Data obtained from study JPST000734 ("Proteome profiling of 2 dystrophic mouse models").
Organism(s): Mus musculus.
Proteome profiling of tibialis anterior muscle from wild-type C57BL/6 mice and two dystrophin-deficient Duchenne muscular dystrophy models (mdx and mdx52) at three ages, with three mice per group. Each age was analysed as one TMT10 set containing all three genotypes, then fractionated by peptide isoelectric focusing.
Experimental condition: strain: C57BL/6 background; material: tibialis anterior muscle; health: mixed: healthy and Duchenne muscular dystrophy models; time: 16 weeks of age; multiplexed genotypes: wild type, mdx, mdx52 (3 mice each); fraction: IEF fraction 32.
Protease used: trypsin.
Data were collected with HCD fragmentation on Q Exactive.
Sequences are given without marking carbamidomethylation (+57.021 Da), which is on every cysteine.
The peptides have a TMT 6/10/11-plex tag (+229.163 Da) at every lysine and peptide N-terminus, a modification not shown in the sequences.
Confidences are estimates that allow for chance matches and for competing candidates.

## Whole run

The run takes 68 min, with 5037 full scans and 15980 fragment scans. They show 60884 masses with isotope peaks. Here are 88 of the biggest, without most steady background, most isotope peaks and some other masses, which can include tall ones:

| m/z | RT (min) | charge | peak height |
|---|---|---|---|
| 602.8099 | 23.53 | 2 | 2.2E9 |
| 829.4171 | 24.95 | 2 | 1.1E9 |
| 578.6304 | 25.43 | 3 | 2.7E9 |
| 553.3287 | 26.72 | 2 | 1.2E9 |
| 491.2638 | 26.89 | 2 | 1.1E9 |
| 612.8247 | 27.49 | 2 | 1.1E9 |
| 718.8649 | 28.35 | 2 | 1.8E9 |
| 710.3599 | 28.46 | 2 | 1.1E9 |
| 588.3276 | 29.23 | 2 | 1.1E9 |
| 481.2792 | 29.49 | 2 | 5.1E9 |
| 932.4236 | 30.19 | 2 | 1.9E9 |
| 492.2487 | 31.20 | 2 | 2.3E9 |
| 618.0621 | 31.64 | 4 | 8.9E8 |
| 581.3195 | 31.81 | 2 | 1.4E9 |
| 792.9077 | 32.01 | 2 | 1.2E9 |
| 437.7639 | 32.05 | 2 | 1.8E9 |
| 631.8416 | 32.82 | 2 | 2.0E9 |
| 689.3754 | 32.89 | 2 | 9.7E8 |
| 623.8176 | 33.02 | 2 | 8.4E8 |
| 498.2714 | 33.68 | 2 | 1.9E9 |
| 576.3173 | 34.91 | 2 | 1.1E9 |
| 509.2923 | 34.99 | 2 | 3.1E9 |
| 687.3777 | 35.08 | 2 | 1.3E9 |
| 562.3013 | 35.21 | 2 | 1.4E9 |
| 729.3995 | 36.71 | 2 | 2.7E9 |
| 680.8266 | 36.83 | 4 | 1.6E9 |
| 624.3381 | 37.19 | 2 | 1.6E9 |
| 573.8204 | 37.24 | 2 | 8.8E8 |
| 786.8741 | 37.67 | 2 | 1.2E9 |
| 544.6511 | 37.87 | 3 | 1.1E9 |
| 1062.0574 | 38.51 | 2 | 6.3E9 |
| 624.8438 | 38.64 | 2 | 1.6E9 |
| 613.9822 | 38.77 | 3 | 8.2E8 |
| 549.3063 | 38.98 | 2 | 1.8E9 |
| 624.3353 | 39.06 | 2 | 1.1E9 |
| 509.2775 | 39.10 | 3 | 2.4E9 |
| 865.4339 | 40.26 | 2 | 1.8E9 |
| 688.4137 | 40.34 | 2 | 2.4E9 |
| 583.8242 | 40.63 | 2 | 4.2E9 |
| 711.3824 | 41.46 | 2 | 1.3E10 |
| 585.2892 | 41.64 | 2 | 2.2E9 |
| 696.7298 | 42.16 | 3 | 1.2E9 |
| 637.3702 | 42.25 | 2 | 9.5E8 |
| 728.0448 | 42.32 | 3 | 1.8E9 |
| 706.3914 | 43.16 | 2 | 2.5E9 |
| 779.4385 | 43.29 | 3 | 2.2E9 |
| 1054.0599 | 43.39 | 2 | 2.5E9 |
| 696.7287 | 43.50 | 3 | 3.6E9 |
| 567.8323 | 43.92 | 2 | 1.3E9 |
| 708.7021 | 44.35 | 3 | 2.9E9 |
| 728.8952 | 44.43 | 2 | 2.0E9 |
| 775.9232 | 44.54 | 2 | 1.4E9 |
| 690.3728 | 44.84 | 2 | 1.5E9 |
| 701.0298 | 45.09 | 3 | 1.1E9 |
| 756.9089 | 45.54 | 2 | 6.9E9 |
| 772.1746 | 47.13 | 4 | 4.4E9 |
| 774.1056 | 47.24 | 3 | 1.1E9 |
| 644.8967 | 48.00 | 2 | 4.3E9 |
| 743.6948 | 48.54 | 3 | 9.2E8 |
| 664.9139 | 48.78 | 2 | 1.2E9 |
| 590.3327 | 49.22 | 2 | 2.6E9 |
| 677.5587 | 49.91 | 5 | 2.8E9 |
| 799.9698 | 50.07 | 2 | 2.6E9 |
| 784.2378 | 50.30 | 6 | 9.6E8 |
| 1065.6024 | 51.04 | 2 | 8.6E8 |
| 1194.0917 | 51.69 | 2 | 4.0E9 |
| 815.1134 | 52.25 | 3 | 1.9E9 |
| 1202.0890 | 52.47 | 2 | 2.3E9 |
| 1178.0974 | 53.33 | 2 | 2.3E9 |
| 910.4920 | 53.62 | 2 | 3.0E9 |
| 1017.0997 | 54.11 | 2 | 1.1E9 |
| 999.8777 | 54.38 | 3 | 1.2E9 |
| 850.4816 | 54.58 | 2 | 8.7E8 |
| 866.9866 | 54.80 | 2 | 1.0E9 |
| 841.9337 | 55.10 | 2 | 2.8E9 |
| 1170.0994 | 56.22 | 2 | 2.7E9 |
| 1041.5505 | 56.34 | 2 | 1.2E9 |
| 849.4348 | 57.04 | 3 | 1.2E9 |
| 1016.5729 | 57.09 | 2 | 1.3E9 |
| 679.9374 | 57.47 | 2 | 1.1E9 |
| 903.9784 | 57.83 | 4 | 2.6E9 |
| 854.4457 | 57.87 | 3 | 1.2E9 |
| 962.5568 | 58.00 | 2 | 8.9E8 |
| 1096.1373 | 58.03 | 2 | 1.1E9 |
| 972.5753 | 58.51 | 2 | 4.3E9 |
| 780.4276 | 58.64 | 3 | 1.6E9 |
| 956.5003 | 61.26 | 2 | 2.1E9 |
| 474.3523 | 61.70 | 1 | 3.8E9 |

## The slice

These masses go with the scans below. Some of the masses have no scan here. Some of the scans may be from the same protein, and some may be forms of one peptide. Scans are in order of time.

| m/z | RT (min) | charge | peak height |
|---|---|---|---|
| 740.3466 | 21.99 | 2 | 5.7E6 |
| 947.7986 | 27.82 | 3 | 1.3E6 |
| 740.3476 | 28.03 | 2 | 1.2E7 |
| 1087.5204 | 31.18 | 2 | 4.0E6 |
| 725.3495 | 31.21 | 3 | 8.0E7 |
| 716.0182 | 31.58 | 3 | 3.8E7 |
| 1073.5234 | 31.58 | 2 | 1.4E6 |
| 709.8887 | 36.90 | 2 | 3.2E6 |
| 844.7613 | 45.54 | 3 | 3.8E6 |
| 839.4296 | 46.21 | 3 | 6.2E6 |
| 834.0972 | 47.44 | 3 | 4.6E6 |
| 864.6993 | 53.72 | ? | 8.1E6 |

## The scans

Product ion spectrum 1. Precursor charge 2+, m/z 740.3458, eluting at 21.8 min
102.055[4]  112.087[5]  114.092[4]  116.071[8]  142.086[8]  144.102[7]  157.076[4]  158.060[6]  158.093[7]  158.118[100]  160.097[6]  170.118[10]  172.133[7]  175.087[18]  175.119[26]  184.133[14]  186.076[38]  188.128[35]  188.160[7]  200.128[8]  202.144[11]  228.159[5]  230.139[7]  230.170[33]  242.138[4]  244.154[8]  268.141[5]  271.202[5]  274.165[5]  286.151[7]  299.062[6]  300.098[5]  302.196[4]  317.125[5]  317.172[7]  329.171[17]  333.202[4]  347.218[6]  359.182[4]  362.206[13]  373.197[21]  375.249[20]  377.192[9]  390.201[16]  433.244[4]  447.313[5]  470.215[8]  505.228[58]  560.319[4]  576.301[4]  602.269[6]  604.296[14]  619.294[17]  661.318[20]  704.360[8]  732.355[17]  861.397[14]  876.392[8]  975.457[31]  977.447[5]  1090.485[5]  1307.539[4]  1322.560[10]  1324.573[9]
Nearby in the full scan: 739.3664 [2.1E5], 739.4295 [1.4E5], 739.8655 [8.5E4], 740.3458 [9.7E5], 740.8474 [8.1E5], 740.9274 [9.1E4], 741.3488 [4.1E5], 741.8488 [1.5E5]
Labelled peaks: 505.228 b2 | 230.170 whole tag | 175.119 y1 | 661.318 b4 | 732.355 b5 | 619.294 y4 | 390.201 b1 | 861.397 b6 | 604.296 b3 | 362.206 a1 | 876.392 y7 | 704.360 a5 | 158.093 y1-NH3 | 286.151 y2-NH3 | 602.269 y4-NH3 | 112.087 imm. R-NH3 | 1090.485 y9 | 576.301 a3 | 102.055 imm. E
Sequence: CDVGAENW[Oxidation]QR - 0.75
From: Myomesin-1 (Myom1, Q62234), if the peptide is right

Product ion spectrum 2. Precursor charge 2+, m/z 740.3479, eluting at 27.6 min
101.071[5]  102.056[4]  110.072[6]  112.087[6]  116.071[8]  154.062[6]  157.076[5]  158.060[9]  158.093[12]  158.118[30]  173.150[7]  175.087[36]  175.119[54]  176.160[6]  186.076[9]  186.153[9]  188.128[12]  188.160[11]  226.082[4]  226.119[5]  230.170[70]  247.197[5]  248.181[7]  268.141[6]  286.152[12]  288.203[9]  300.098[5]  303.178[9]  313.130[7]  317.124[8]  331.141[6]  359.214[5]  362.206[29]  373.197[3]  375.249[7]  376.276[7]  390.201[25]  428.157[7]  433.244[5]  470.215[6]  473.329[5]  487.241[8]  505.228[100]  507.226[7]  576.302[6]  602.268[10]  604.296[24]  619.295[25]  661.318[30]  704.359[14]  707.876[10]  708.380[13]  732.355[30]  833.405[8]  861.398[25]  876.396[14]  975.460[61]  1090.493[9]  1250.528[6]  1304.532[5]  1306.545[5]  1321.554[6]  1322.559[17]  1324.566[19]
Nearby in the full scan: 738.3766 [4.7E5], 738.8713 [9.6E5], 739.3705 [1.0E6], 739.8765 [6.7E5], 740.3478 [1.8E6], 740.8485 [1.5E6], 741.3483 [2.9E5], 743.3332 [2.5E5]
Labelled peaks: 505.228 b2 | 230.170 whole tag | 975.460 y8 | 175.119 y1 | 732.355 b5 | 661.318 b4 | 362.206 a1 | 390.201 b1 | 619.295 y4 | 861.398 b6 | 604.296 b3 | 704.359 a5 | 876.396 y7 | 158.093 y1-NH3 | 286.152 y2-NH3 | 602.268 y4-NH3 | 303.178 y2 | 1090.493 y9 | 317.124 internal NW[Oxidation] | 833.405 a6 | 487.241 y3-H2O | 576.302 a3 | 331.141 internal W[Oxidation]Q | 112.087 imm. R-NH3 | 101.071 imm. Q | 102.056 imm. E
Sequence: CDVGAENW[Oxidation]QR - 0.75
From: Myomesin-1 (Myom1, Q62234), if the peptide is right

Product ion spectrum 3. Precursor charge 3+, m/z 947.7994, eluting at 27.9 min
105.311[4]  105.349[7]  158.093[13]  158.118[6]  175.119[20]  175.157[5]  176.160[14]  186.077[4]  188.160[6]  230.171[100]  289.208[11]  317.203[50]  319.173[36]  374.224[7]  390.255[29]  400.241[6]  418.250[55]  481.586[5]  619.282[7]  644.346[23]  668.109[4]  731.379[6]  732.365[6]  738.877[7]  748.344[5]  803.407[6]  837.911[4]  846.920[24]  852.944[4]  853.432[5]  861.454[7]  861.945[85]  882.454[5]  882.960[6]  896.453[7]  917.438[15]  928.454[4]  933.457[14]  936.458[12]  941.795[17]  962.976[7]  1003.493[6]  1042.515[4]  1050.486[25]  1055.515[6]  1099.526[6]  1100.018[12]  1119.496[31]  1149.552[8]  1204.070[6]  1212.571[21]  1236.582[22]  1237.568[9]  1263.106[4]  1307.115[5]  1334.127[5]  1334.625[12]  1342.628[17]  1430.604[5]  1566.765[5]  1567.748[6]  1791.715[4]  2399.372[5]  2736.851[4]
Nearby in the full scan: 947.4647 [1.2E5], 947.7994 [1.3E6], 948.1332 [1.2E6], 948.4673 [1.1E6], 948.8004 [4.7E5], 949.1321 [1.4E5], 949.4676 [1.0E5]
Labelled peaks: 230.171 whole tag | 861.945 y15^2 | 418.250 b2 | 317.203 b1 | 319.173 y3 | 1119.496 b9 | 390.255 a2 | 1050.486 y11 | 846.920 b12^2 | 644.346 b4 | 1236.582 y13 | 1212.571 y22^2 | 175.119 y1 | 941.795 precursor-H2O^3 | 917.438 b7 | 158.093 y1-NH3 | 1334.625 b23^2 13C | 1100.018 y20^2 13C | 289.208 a1 | 1149.552 y12 | 619.282 y6 | 962.976 y17^2 | 738.877 b10^2 | 896.453 b13^2 | 803.407 b11^2 | 1099.526 y20^2 | 732.365 y7 | 1003.493 b16-NH3^2 | 400.241 b2-H2O | 731.379 b5 | 1055.515 b17^2 | 853.432 y15-NH3^2 | 1334.127 b23^2 | 837.911 b12-H2O^2 | 1263.106 y23^2 | 852.944 y15-H2O^2
Sequence: STPESGESDKESVGSSSLGNEGSR - 0.99
From: OTU domain-containing protein 7B (Otud7b, B2RUR8)

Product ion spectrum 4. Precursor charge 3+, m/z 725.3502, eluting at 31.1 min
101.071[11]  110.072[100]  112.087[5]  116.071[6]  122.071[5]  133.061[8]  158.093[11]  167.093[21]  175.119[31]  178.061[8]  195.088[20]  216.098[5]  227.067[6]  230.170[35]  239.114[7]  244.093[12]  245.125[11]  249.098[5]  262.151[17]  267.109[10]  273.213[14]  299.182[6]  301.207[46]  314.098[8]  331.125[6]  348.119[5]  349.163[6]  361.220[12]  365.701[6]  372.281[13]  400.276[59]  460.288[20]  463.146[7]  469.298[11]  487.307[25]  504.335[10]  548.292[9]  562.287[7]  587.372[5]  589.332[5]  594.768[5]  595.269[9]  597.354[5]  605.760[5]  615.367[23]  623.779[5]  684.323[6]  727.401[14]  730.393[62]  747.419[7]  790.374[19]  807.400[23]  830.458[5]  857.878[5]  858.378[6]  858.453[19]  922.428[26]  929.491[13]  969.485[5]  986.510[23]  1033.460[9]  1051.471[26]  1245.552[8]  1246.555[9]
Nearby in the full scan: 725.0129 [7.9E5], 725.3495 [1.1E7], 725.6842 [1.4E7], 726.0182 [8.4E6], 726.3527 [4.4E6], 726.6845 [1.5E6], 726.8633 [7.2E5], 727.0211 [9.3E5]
Labelled peaks: 110.072 imm. H | 730.393 b5 | 400.276 b2 | 301.207 b1 | 230.170 whole tag | 175.119 y1 | 1051.471 y8 | 922.428 y7 | 487.307 b3 | 986.510 b8 | 615.367 b4 | 807.400 y6 | 167.093 internal GH-CO | 460.288 y4 | 195.088 internal GH | 858.453 b6 | 790.374 y6-NH3 | 262.151 y2 | 273.213 a1 | 929.491 b7 | 372.281 a2 | 361.220 y3 | 244.093 internal QD | 158.093 y1-NH3 | 245.125 y2-NH3 | 101.071 imm. Q | 469.298 b3-H2O | 267.109 internal HE | 1246.555 y10 13C | 1033.460 y8-H2O | 1245.552 y10 | 562.287 b9^2 | 239.114 internal HE-CO | 463.146 internal EDW[Dioxidation] | 684.323 b11^2 | 858.378 b13^2 13C | 331.125 internal SQD | 587.372 a4 | 830.458 a6 | 594.768 y9^2 | 112.087 imm. R-NH3 | 216.098 internal SQ | 249.098 internal HE-H2O | 597.354 b4-H2O | 348.119 internal W[Dioxidation]E | 969.485 b8-NH3 | 857.878 b13^2 | 589.332 y5
Sequence: AVSQDQAGHEDW[Dioxidation]EVVSR - 0.90
From: Starch-binding domain-containing protein 1 (Stbd1, Q8C7E7)

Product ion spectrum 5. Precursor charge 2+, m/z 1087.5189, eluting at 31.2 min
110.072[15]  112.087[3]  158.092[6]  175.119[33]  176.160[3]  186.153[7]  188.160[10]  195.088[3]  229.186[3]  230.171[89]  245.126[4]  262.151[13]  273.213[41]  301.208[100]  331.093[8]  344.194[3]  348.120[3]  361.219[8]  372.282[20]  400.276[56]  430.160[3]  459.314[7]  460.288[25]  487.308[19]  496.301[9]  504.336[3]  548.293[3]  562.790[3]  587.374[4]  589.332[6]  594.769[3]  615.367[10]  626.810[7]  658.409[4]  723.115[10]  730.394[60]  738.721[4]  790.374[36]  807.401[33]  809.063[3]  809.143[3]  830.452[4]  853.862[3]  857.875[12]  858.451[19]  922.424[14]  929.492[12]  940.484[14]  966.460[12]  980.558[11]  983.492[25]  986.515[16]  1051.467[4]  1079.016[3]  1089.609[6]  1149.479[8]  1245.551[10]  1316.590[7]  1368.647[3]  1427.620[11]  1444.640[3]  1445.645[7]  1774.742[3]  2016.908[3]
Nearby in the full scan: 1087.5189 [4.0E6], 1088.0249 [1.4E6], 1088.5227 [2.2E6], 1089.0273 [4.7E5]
Same neutral mass as scan 4, at another charge and at about the same time. Recurring here: scan 4's y3, y4, y5, y6, y7, y8, y9^2 and y10.
Labelled peaks: 301.208 b1 | 230.171 whole tag | 730.394 b5 | 400.276 b2 | 273.213 a1 | 790.374 y6-NH3 | 175.119 y1 | 807.401 y6 | 460.288 y4 | 372.282 a2 | 487.308 b3 | 858.451 b6 | 986.515 b8 | 110.072 imm. H | 922.424 y7 | 262.151 y2 | 929.492 b7 | 857.875 b13^2 | 1427.620 y12-NH3 | 1245.551 y10 | 615.367 b4 | 361.219 y3 | 459.314 a3 | 626.810 b10^2 | 1316.590 y11 | 158.092 y1-NH3 | 589.332 y5 | 587.374 a4 | 245.126 y2-NH3 | 830.452 a6 | 1051.467 y8 | 1444.640 y12 | 112.087 imm. R-NH3 | 348.120 internal W[Dioxidation]E | 344.194 y3-NH3 | 594.769 y9^2 | 1079.016 precursor-NH3^2 | 195.088 internal GH
Sequence: AVSQDQAGHEDW[Dioxidation]EVVSR - 0.90
From: Starch-binding domain-containing protein 1 (Stbd1, Q8C7E7)

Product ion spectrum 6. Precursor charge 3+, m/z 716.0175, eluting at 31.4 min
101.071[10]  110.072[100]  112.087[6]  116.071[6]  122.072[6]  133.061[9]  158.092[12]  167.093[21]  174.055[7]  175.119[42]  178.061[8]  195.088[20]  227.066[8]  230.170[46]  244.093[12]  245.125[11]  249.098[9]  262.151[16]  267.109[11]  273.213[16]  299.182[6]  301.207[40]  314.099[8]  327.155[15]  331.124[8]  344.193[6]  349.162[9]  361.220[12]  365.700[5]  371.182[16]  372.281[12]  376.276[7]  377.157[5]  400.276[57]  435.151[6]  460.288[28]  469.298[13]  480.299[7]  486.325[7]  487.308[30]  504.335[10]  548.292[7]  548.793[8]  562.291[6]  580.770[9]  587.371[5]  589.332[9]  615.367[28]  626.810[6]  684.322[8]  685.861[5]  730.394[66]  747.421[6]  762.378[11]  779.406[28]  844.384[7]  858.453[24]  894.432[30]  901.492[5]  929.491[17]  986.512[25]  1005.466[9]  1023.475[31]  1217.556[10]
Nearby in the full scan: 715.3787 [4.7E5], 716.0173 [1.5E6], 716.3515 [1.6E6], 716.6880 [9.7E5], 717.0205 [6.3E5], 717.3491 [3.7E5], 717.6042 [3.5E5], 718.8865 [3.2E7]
Compared with scan 5, the neutral mass is about 27.99 Da lighter. Recurring here: that scan's b7, b8, b10^2, y1, y2, y3, y4 and y5. Shifted by that mass, divided by the ion's charge: scan 5's y6 to 779.406, y7 to 894.432, y8 to 1023.475, y9^2 to 580.770, y10 to 1217.556.
Labelled peaks: 110.072 imm. H | 730.394 b5 | 400.276 b2 | 230.170 whole tag | 175.119 y1 | 301.207 b1 | 1023.475 y8 | 894.432 y7 | 487.308 b3 | 460.288 y4 | 615.367 b4 | 779.406 y6 | 986.512 b8 | 858.453 b6 | 167.093 internal GH-CO | 195.088 internal GH | 929.491 b7 | 262.151 y2 | 273.213 a1 | 469.298 b3-H2O | 244.093 internal QD | 372.281 a2 | 361.220 y3 | 158.092 y1-NH3 | 267.109 internal HE | 245.125 y2-NH3 | 762.378 y6-NH3 | 1217.556 y10 | 101.071 imm. Q | 580.770 y9^2 | 1005.466 y8-H2O | 589.332 y5 | 249.098 internal HE-H2O | 684.322 b11^2 | 331.124 internal SQD | 344.193 y3-NH3 | 435.151 internal EDW[Trp->Kynurenin] | 562.291 b9^2 | 112.087 imm. R-NH3 | 626.810 b10^2 | 587.371 a4 | 901.492 a7
Sequence: AVSQDQAGHEDW[Trp->Kynurenin]EVVSR - 0.90
From: Starch-binding domain-containing protein 1 (Stbd1, Q8C7E7)

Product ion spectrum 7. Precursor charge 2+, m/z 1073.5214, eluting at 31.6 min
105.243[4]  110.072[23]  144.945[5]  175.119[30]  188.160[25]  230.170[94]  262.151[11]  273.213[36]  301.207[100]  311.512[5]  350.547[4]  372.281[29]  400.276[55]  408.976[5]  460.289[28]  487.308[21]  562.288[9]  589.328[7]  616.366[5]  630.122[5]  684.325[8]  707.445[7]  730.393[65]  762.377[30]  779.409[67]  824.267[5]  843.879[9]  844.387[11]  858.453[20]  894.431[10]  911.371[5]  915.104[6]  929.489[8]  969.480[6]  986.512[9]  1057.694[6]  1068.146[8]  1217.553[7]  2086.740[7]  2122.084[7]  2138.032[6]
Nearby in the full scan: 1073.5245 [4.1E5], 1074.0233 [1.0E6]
The same neutral mass as scan 6, at another charge and at about the same time. Recurring here: scan 6's b11^2, y1, y2, y4, y5, y6, y7 and y10.
Labelled peaks: 301.207 b1 | 230.170 whole tag | 779.409 y6 | 730.393 b5 | 400.276 b2 | 273.213 a1 | 175.119 y1 | 762.377 y6-NH3 | 372.281 a2 | 460.289 y4 | 110.072 imm. H | 487.308 b3 | 858.453 b6 | 844.387 b13^2 13C | 262.151 y2 | 894.431 y7 | 562.288 b9^2 | 843.879 b13^2 | 986.512 b8 | 929.489 b7 | 684.325 b11^2 | 589.328 y5 | 1217.553 y10 | 969.480 b8-NH3
Sequence: AVSQDQAGHEDW[Trp->Kynurenin]EVVSR - 0.90
From: Starch-binding domain-containing protein 1 (Stbd1, Q8C7E7)

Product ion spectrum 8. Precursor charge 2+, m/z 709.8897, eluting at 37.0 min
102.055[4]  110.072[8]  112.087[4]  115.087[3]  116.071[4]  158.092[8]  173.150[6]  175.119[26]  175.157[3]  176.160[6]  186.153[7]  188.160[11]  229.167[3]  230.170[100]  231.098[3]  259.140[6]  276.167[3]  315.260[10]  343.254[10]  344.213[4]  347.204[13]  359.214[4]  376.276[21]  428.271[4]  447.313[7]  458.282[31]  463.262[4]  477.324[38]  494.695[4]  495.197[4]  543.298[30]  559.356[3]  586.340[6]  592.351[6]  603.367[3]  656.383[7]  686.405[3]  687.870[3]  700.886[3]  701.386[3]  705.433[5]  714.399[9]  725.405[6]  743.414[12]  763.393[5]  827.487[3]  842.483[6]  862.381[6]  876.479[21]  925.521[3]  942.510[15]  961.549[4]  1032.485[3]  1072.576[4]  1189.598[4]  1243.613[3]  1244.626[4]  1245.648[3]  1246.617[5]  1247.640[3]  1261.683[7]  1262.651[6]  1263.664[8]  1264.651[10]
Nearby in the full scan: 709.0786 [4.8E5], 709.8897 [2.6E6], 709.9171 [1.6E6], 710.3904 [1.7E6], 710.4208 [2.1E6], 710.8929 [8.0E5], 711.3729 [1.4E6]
Labelled peaks: 230.170 whole tag | 543.298 b3 | 175.119 y1 | 876.479 y8 | 347.204 y3 | 743.414 b5 | 158.092 y1-NH3 | 656.383 b4 | 842.483 b6 | 725.405 b5-H2O | 259.140 y2-NH3 | 763.393 y7 | 112.087 imm. R-NH3 | 1072.576 b8 | 428.271 b2 | 102.055 imm. E | 925.521 b7-H2O | 701.386 precursor-H2O^2 13C | 276.167 y2 | 700.886 precursor-H2O^2
Sequence: PTDLSVTEATR - 0.99
From: Myomesin-1 (Myom1, Q62234)

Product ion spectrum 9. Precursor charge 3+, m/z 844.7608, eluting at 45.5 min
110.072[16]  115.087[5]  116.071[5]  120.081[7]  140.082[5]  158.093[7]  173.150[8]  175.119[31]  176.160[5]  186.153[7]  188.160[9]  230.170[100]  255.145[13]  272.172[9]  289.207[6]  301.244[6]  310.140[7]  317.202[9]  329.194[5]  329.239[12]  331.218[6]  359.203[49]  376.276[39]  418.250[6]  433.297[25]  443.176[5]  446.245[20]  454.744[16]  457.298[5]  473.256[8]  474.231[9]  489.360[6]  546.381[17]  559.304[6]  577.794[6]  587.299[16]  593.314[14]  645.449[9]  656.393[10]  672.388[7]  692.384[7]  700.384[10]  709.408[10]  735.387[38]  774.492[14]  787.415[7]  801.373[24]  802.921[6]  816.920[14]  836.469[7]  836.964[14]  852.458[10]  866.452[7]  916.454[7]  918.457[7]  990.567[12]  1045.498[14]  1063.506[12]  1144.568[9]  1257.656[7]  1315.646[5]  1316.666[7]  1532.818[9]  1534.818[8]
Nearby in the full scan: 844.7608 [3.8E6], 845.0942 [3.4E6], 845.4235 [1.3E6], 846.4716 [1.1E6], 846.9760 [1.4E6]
Labelled peaks: 230.170 whole tag | 359.203 y3 | 735.387 b8^2 | 175.119 y1 | 801.373 y7 | 446.245 b2 | 593.314 b3 | 1045.498 y9-H2O | 816.920 b9^2 | 255.145 y2-NH3 | 1063.506 y9 | 317.202 b1 | 474.231 y4 | 272.172 y2 | 158.093 y1-NH3 | 692.384 b4 | 866.452 b10^2 | 120.081 imm. F | 418.250 a2 | 289.207 a1 | 443.176 internal PTED
Sequence: SEFVW[Dioxidation]SKDYVPTEDSPR - 0.85
From: Myomesin-1 (Myom1, Q62234)

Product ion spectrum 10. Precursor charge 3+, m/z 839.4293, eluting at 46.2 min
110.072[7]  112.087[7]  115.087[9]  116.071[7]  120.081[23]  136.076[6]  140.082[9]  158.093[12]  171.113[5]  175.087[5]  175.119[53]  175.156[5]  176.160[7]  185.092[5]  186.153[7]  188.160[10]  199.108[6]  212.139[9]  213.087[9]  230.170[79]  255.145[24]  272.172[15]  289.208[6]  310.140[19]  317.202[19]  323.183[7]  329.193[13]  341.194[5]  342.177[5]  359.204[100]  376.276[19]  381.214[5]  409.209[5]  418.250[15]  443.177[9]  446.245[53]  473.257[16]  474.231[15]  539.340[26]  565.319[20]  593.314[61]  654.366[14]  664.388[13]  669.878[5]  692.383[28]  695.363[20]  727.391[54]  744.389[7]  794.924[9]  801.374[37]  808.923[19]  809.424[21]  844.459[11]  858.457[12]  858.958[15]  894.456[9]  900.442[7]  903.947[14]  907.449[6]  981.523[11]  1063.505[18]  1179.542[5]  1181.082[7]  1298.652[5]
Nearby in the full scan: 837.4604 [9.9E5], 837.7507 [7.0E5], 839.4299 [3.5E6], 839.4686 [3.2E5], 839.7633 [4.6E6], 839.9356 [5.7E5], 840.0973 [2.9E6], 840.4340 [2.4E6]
Compared with scan 9, this peptide measures about 15.99 Da lighter. Recurring here: that scan's b3, b4, y1, y2, y3, y4, y7 and y9. Shifted by that mass, divided by the ion's charge: scan 9's b8^2 to 727.391, b9^2 to 808.923, b10^2 to 858.457.
Labelled peaks: 359.204 y3 | 230.170 whole tag | 593.314 b3 | 727.391 b8^2 | 446.245 b2 | 175.119 y1 | 801.374 y7 | 692.383 b4 | 255.145 y2-NH3 | 120.081 imm. F | 809.424 b9^2 13C | 565.319 a3 | 317.202 b1 | 808.923 b9^2 | 1063.505 y9 | 272.172 y2 | 418.250 a2 | 474.231 y4 | 858.958 b10^2 13C | 903.947 y13-H2O^2 | 664.388 a4 | 158.093 y1-NH3 | 858.457 b10^2 | 443.177 internal PTED | 894.456 b5 | 112.087 imm. R-NH3 | 900.442 y8 | 289.208 a1 | 136.076 imm. Y | 199.108 internal PT | 185.092 internal SP | 669.878 b7^2 | 341.194 y3-H2O | 171.113 internal PT-CO | 342.177 y3-NH3
Sequence: SEFVW[Oxidation]SKDYVPTEDSPR - 0.90
From: Myomesin-1 (Myom1, Q62234)

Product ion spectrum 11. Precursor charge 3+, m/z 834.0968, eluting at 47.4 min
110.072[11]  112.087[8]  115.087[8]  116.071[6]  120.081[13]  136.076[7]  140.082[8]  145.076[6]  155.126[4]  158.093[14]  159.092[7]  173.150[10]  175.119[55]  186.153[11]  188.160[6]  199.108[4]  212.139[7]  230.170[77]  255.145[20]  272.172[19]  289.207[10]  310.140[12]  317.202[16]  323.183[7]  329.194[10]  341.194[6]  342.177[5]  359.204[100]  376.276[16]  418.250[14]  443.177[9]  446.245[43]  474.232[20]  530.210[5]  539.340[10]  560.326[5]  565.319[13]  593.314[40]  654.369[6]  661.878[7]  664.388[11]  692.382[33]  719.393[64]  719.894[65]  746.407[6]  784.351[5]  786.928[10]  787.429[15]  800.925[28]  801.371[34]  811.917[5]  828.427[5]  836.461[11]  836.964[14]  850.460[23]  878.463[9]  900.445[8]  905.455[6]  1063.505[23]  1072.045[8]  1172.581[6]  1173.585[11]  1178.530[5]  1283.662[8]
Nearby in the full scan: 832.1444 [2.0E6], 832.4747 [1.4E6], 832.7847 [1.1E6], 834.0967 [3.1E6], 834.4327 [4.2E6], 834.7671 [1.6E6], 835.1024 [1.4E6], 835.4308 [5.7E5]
Against scan 10, the neutral mass is about 16.00 Da lighter. Shared peaks include scan 10's b4, y1, y2, y3, y4, y7, y8 and y9. Shifted by that mass, divided by the ion's charge: that scan's b5 to 878.463, b7^2 to 661.878, b8^2 to 719.393, b9^2 to 800.925, b10^2 to 850.460.
Labelled peaks: 359.204 y3 | 230.170 whole tag | 719.894 b8^2 13C | 719.393 b8^2 | 175.119 y1 | 446.245 b2 | 593.314 b3 | 801.371 y7 | 692.382 b4 | 800.925 b9^2 | 1063.505 y9 | 850.460 b10^2 | 474.232 y4 | 255.145 y2-NH3 | 272.172 y2 | 317.202 b1 | 158.093 y1-NH3 | 418.250 a2 | 565.319 a3 | 120.081 imm. F | 664.388 a4 | 289.207 a1 | 443.177 internal PTED | 878.463 b5 | 900.445 y8 | 112.087 imm. R-NH3 | 661.878 b7^2 | 159.092 imm. W | 136.076 imm. Y | 746.407 internal WSKD | 341.194 y3-H2O | 342.177 y3-NH3 | 811.917 y12^2 | 1178.530 y10 | 560.326 internal SKD | 784.351 y7-NH3 | 530.210 internal PTEDS | 828.427 precursor-NH3^3 | 199.108 internal PT
Sequence: SEFVWSKDYVPTEDSPR - 0.99
From: Myomesin-1 (Myom1, Q62234)

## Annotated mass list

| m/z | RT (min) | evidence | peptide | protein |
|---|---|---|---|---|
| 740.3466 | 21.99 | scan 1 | CDVGAENW[Oxidation]QR (uncertain) | Myom1, if the peptide is right |
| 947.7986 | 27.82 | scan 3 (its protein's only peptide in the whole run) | STPESGESDKESVGSSSLGNEGSR | Otud7b (rests on one peptide) |
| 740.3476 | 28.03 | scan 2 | CDVGAENW[Oxidation]QR (uncertain) | Myom1, if the peptide is right |
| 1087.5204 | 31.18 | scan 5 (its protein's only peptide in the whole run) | AVSQDQAGHEDW[Dioxidation]EVVSR | Stbd1 (rests on one peptide) |
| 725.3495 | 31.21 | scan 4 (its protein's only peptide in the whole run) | AVSQDQAGHEDW[Dioxidation]EVVSR | Stbd1 (rests on one peptide) |
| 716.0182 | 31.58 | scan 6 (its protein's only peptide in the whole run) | AVSQDQAGHEDW[Trp->Kynurenin]EVVSR | Stbd1 (rests on one peptide) |
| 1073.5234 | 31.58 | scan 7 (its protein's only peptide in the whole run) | AVSQDQAGHEDW[Trp->Kynurenin]EVVSR | Stbd1 (rests on one peptide) |
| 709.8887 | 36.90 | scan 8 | PTDLSVTEATR | Myom1 |
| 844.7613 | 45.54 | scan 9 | SEFVW[Dioxidation]SKDYVPTEDSPR | Myom1 |
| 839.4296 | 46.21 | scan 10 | SEFVW[Oxidation]SKDYVPTEDSPR | Myom1 |
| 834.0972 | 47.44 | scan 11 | SEFVWSKDYVPTEDSPR | Myom1 |
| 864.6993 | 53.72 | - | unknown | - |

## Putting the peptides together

- Scans 8, 9, 10 and 11: 2 peptides of Myomesin-1 (Myom1, Q62234). These scans cover residues 621-631 and 1149-1165 of its 1667 residues. Scans 1 and 2 may belong here too.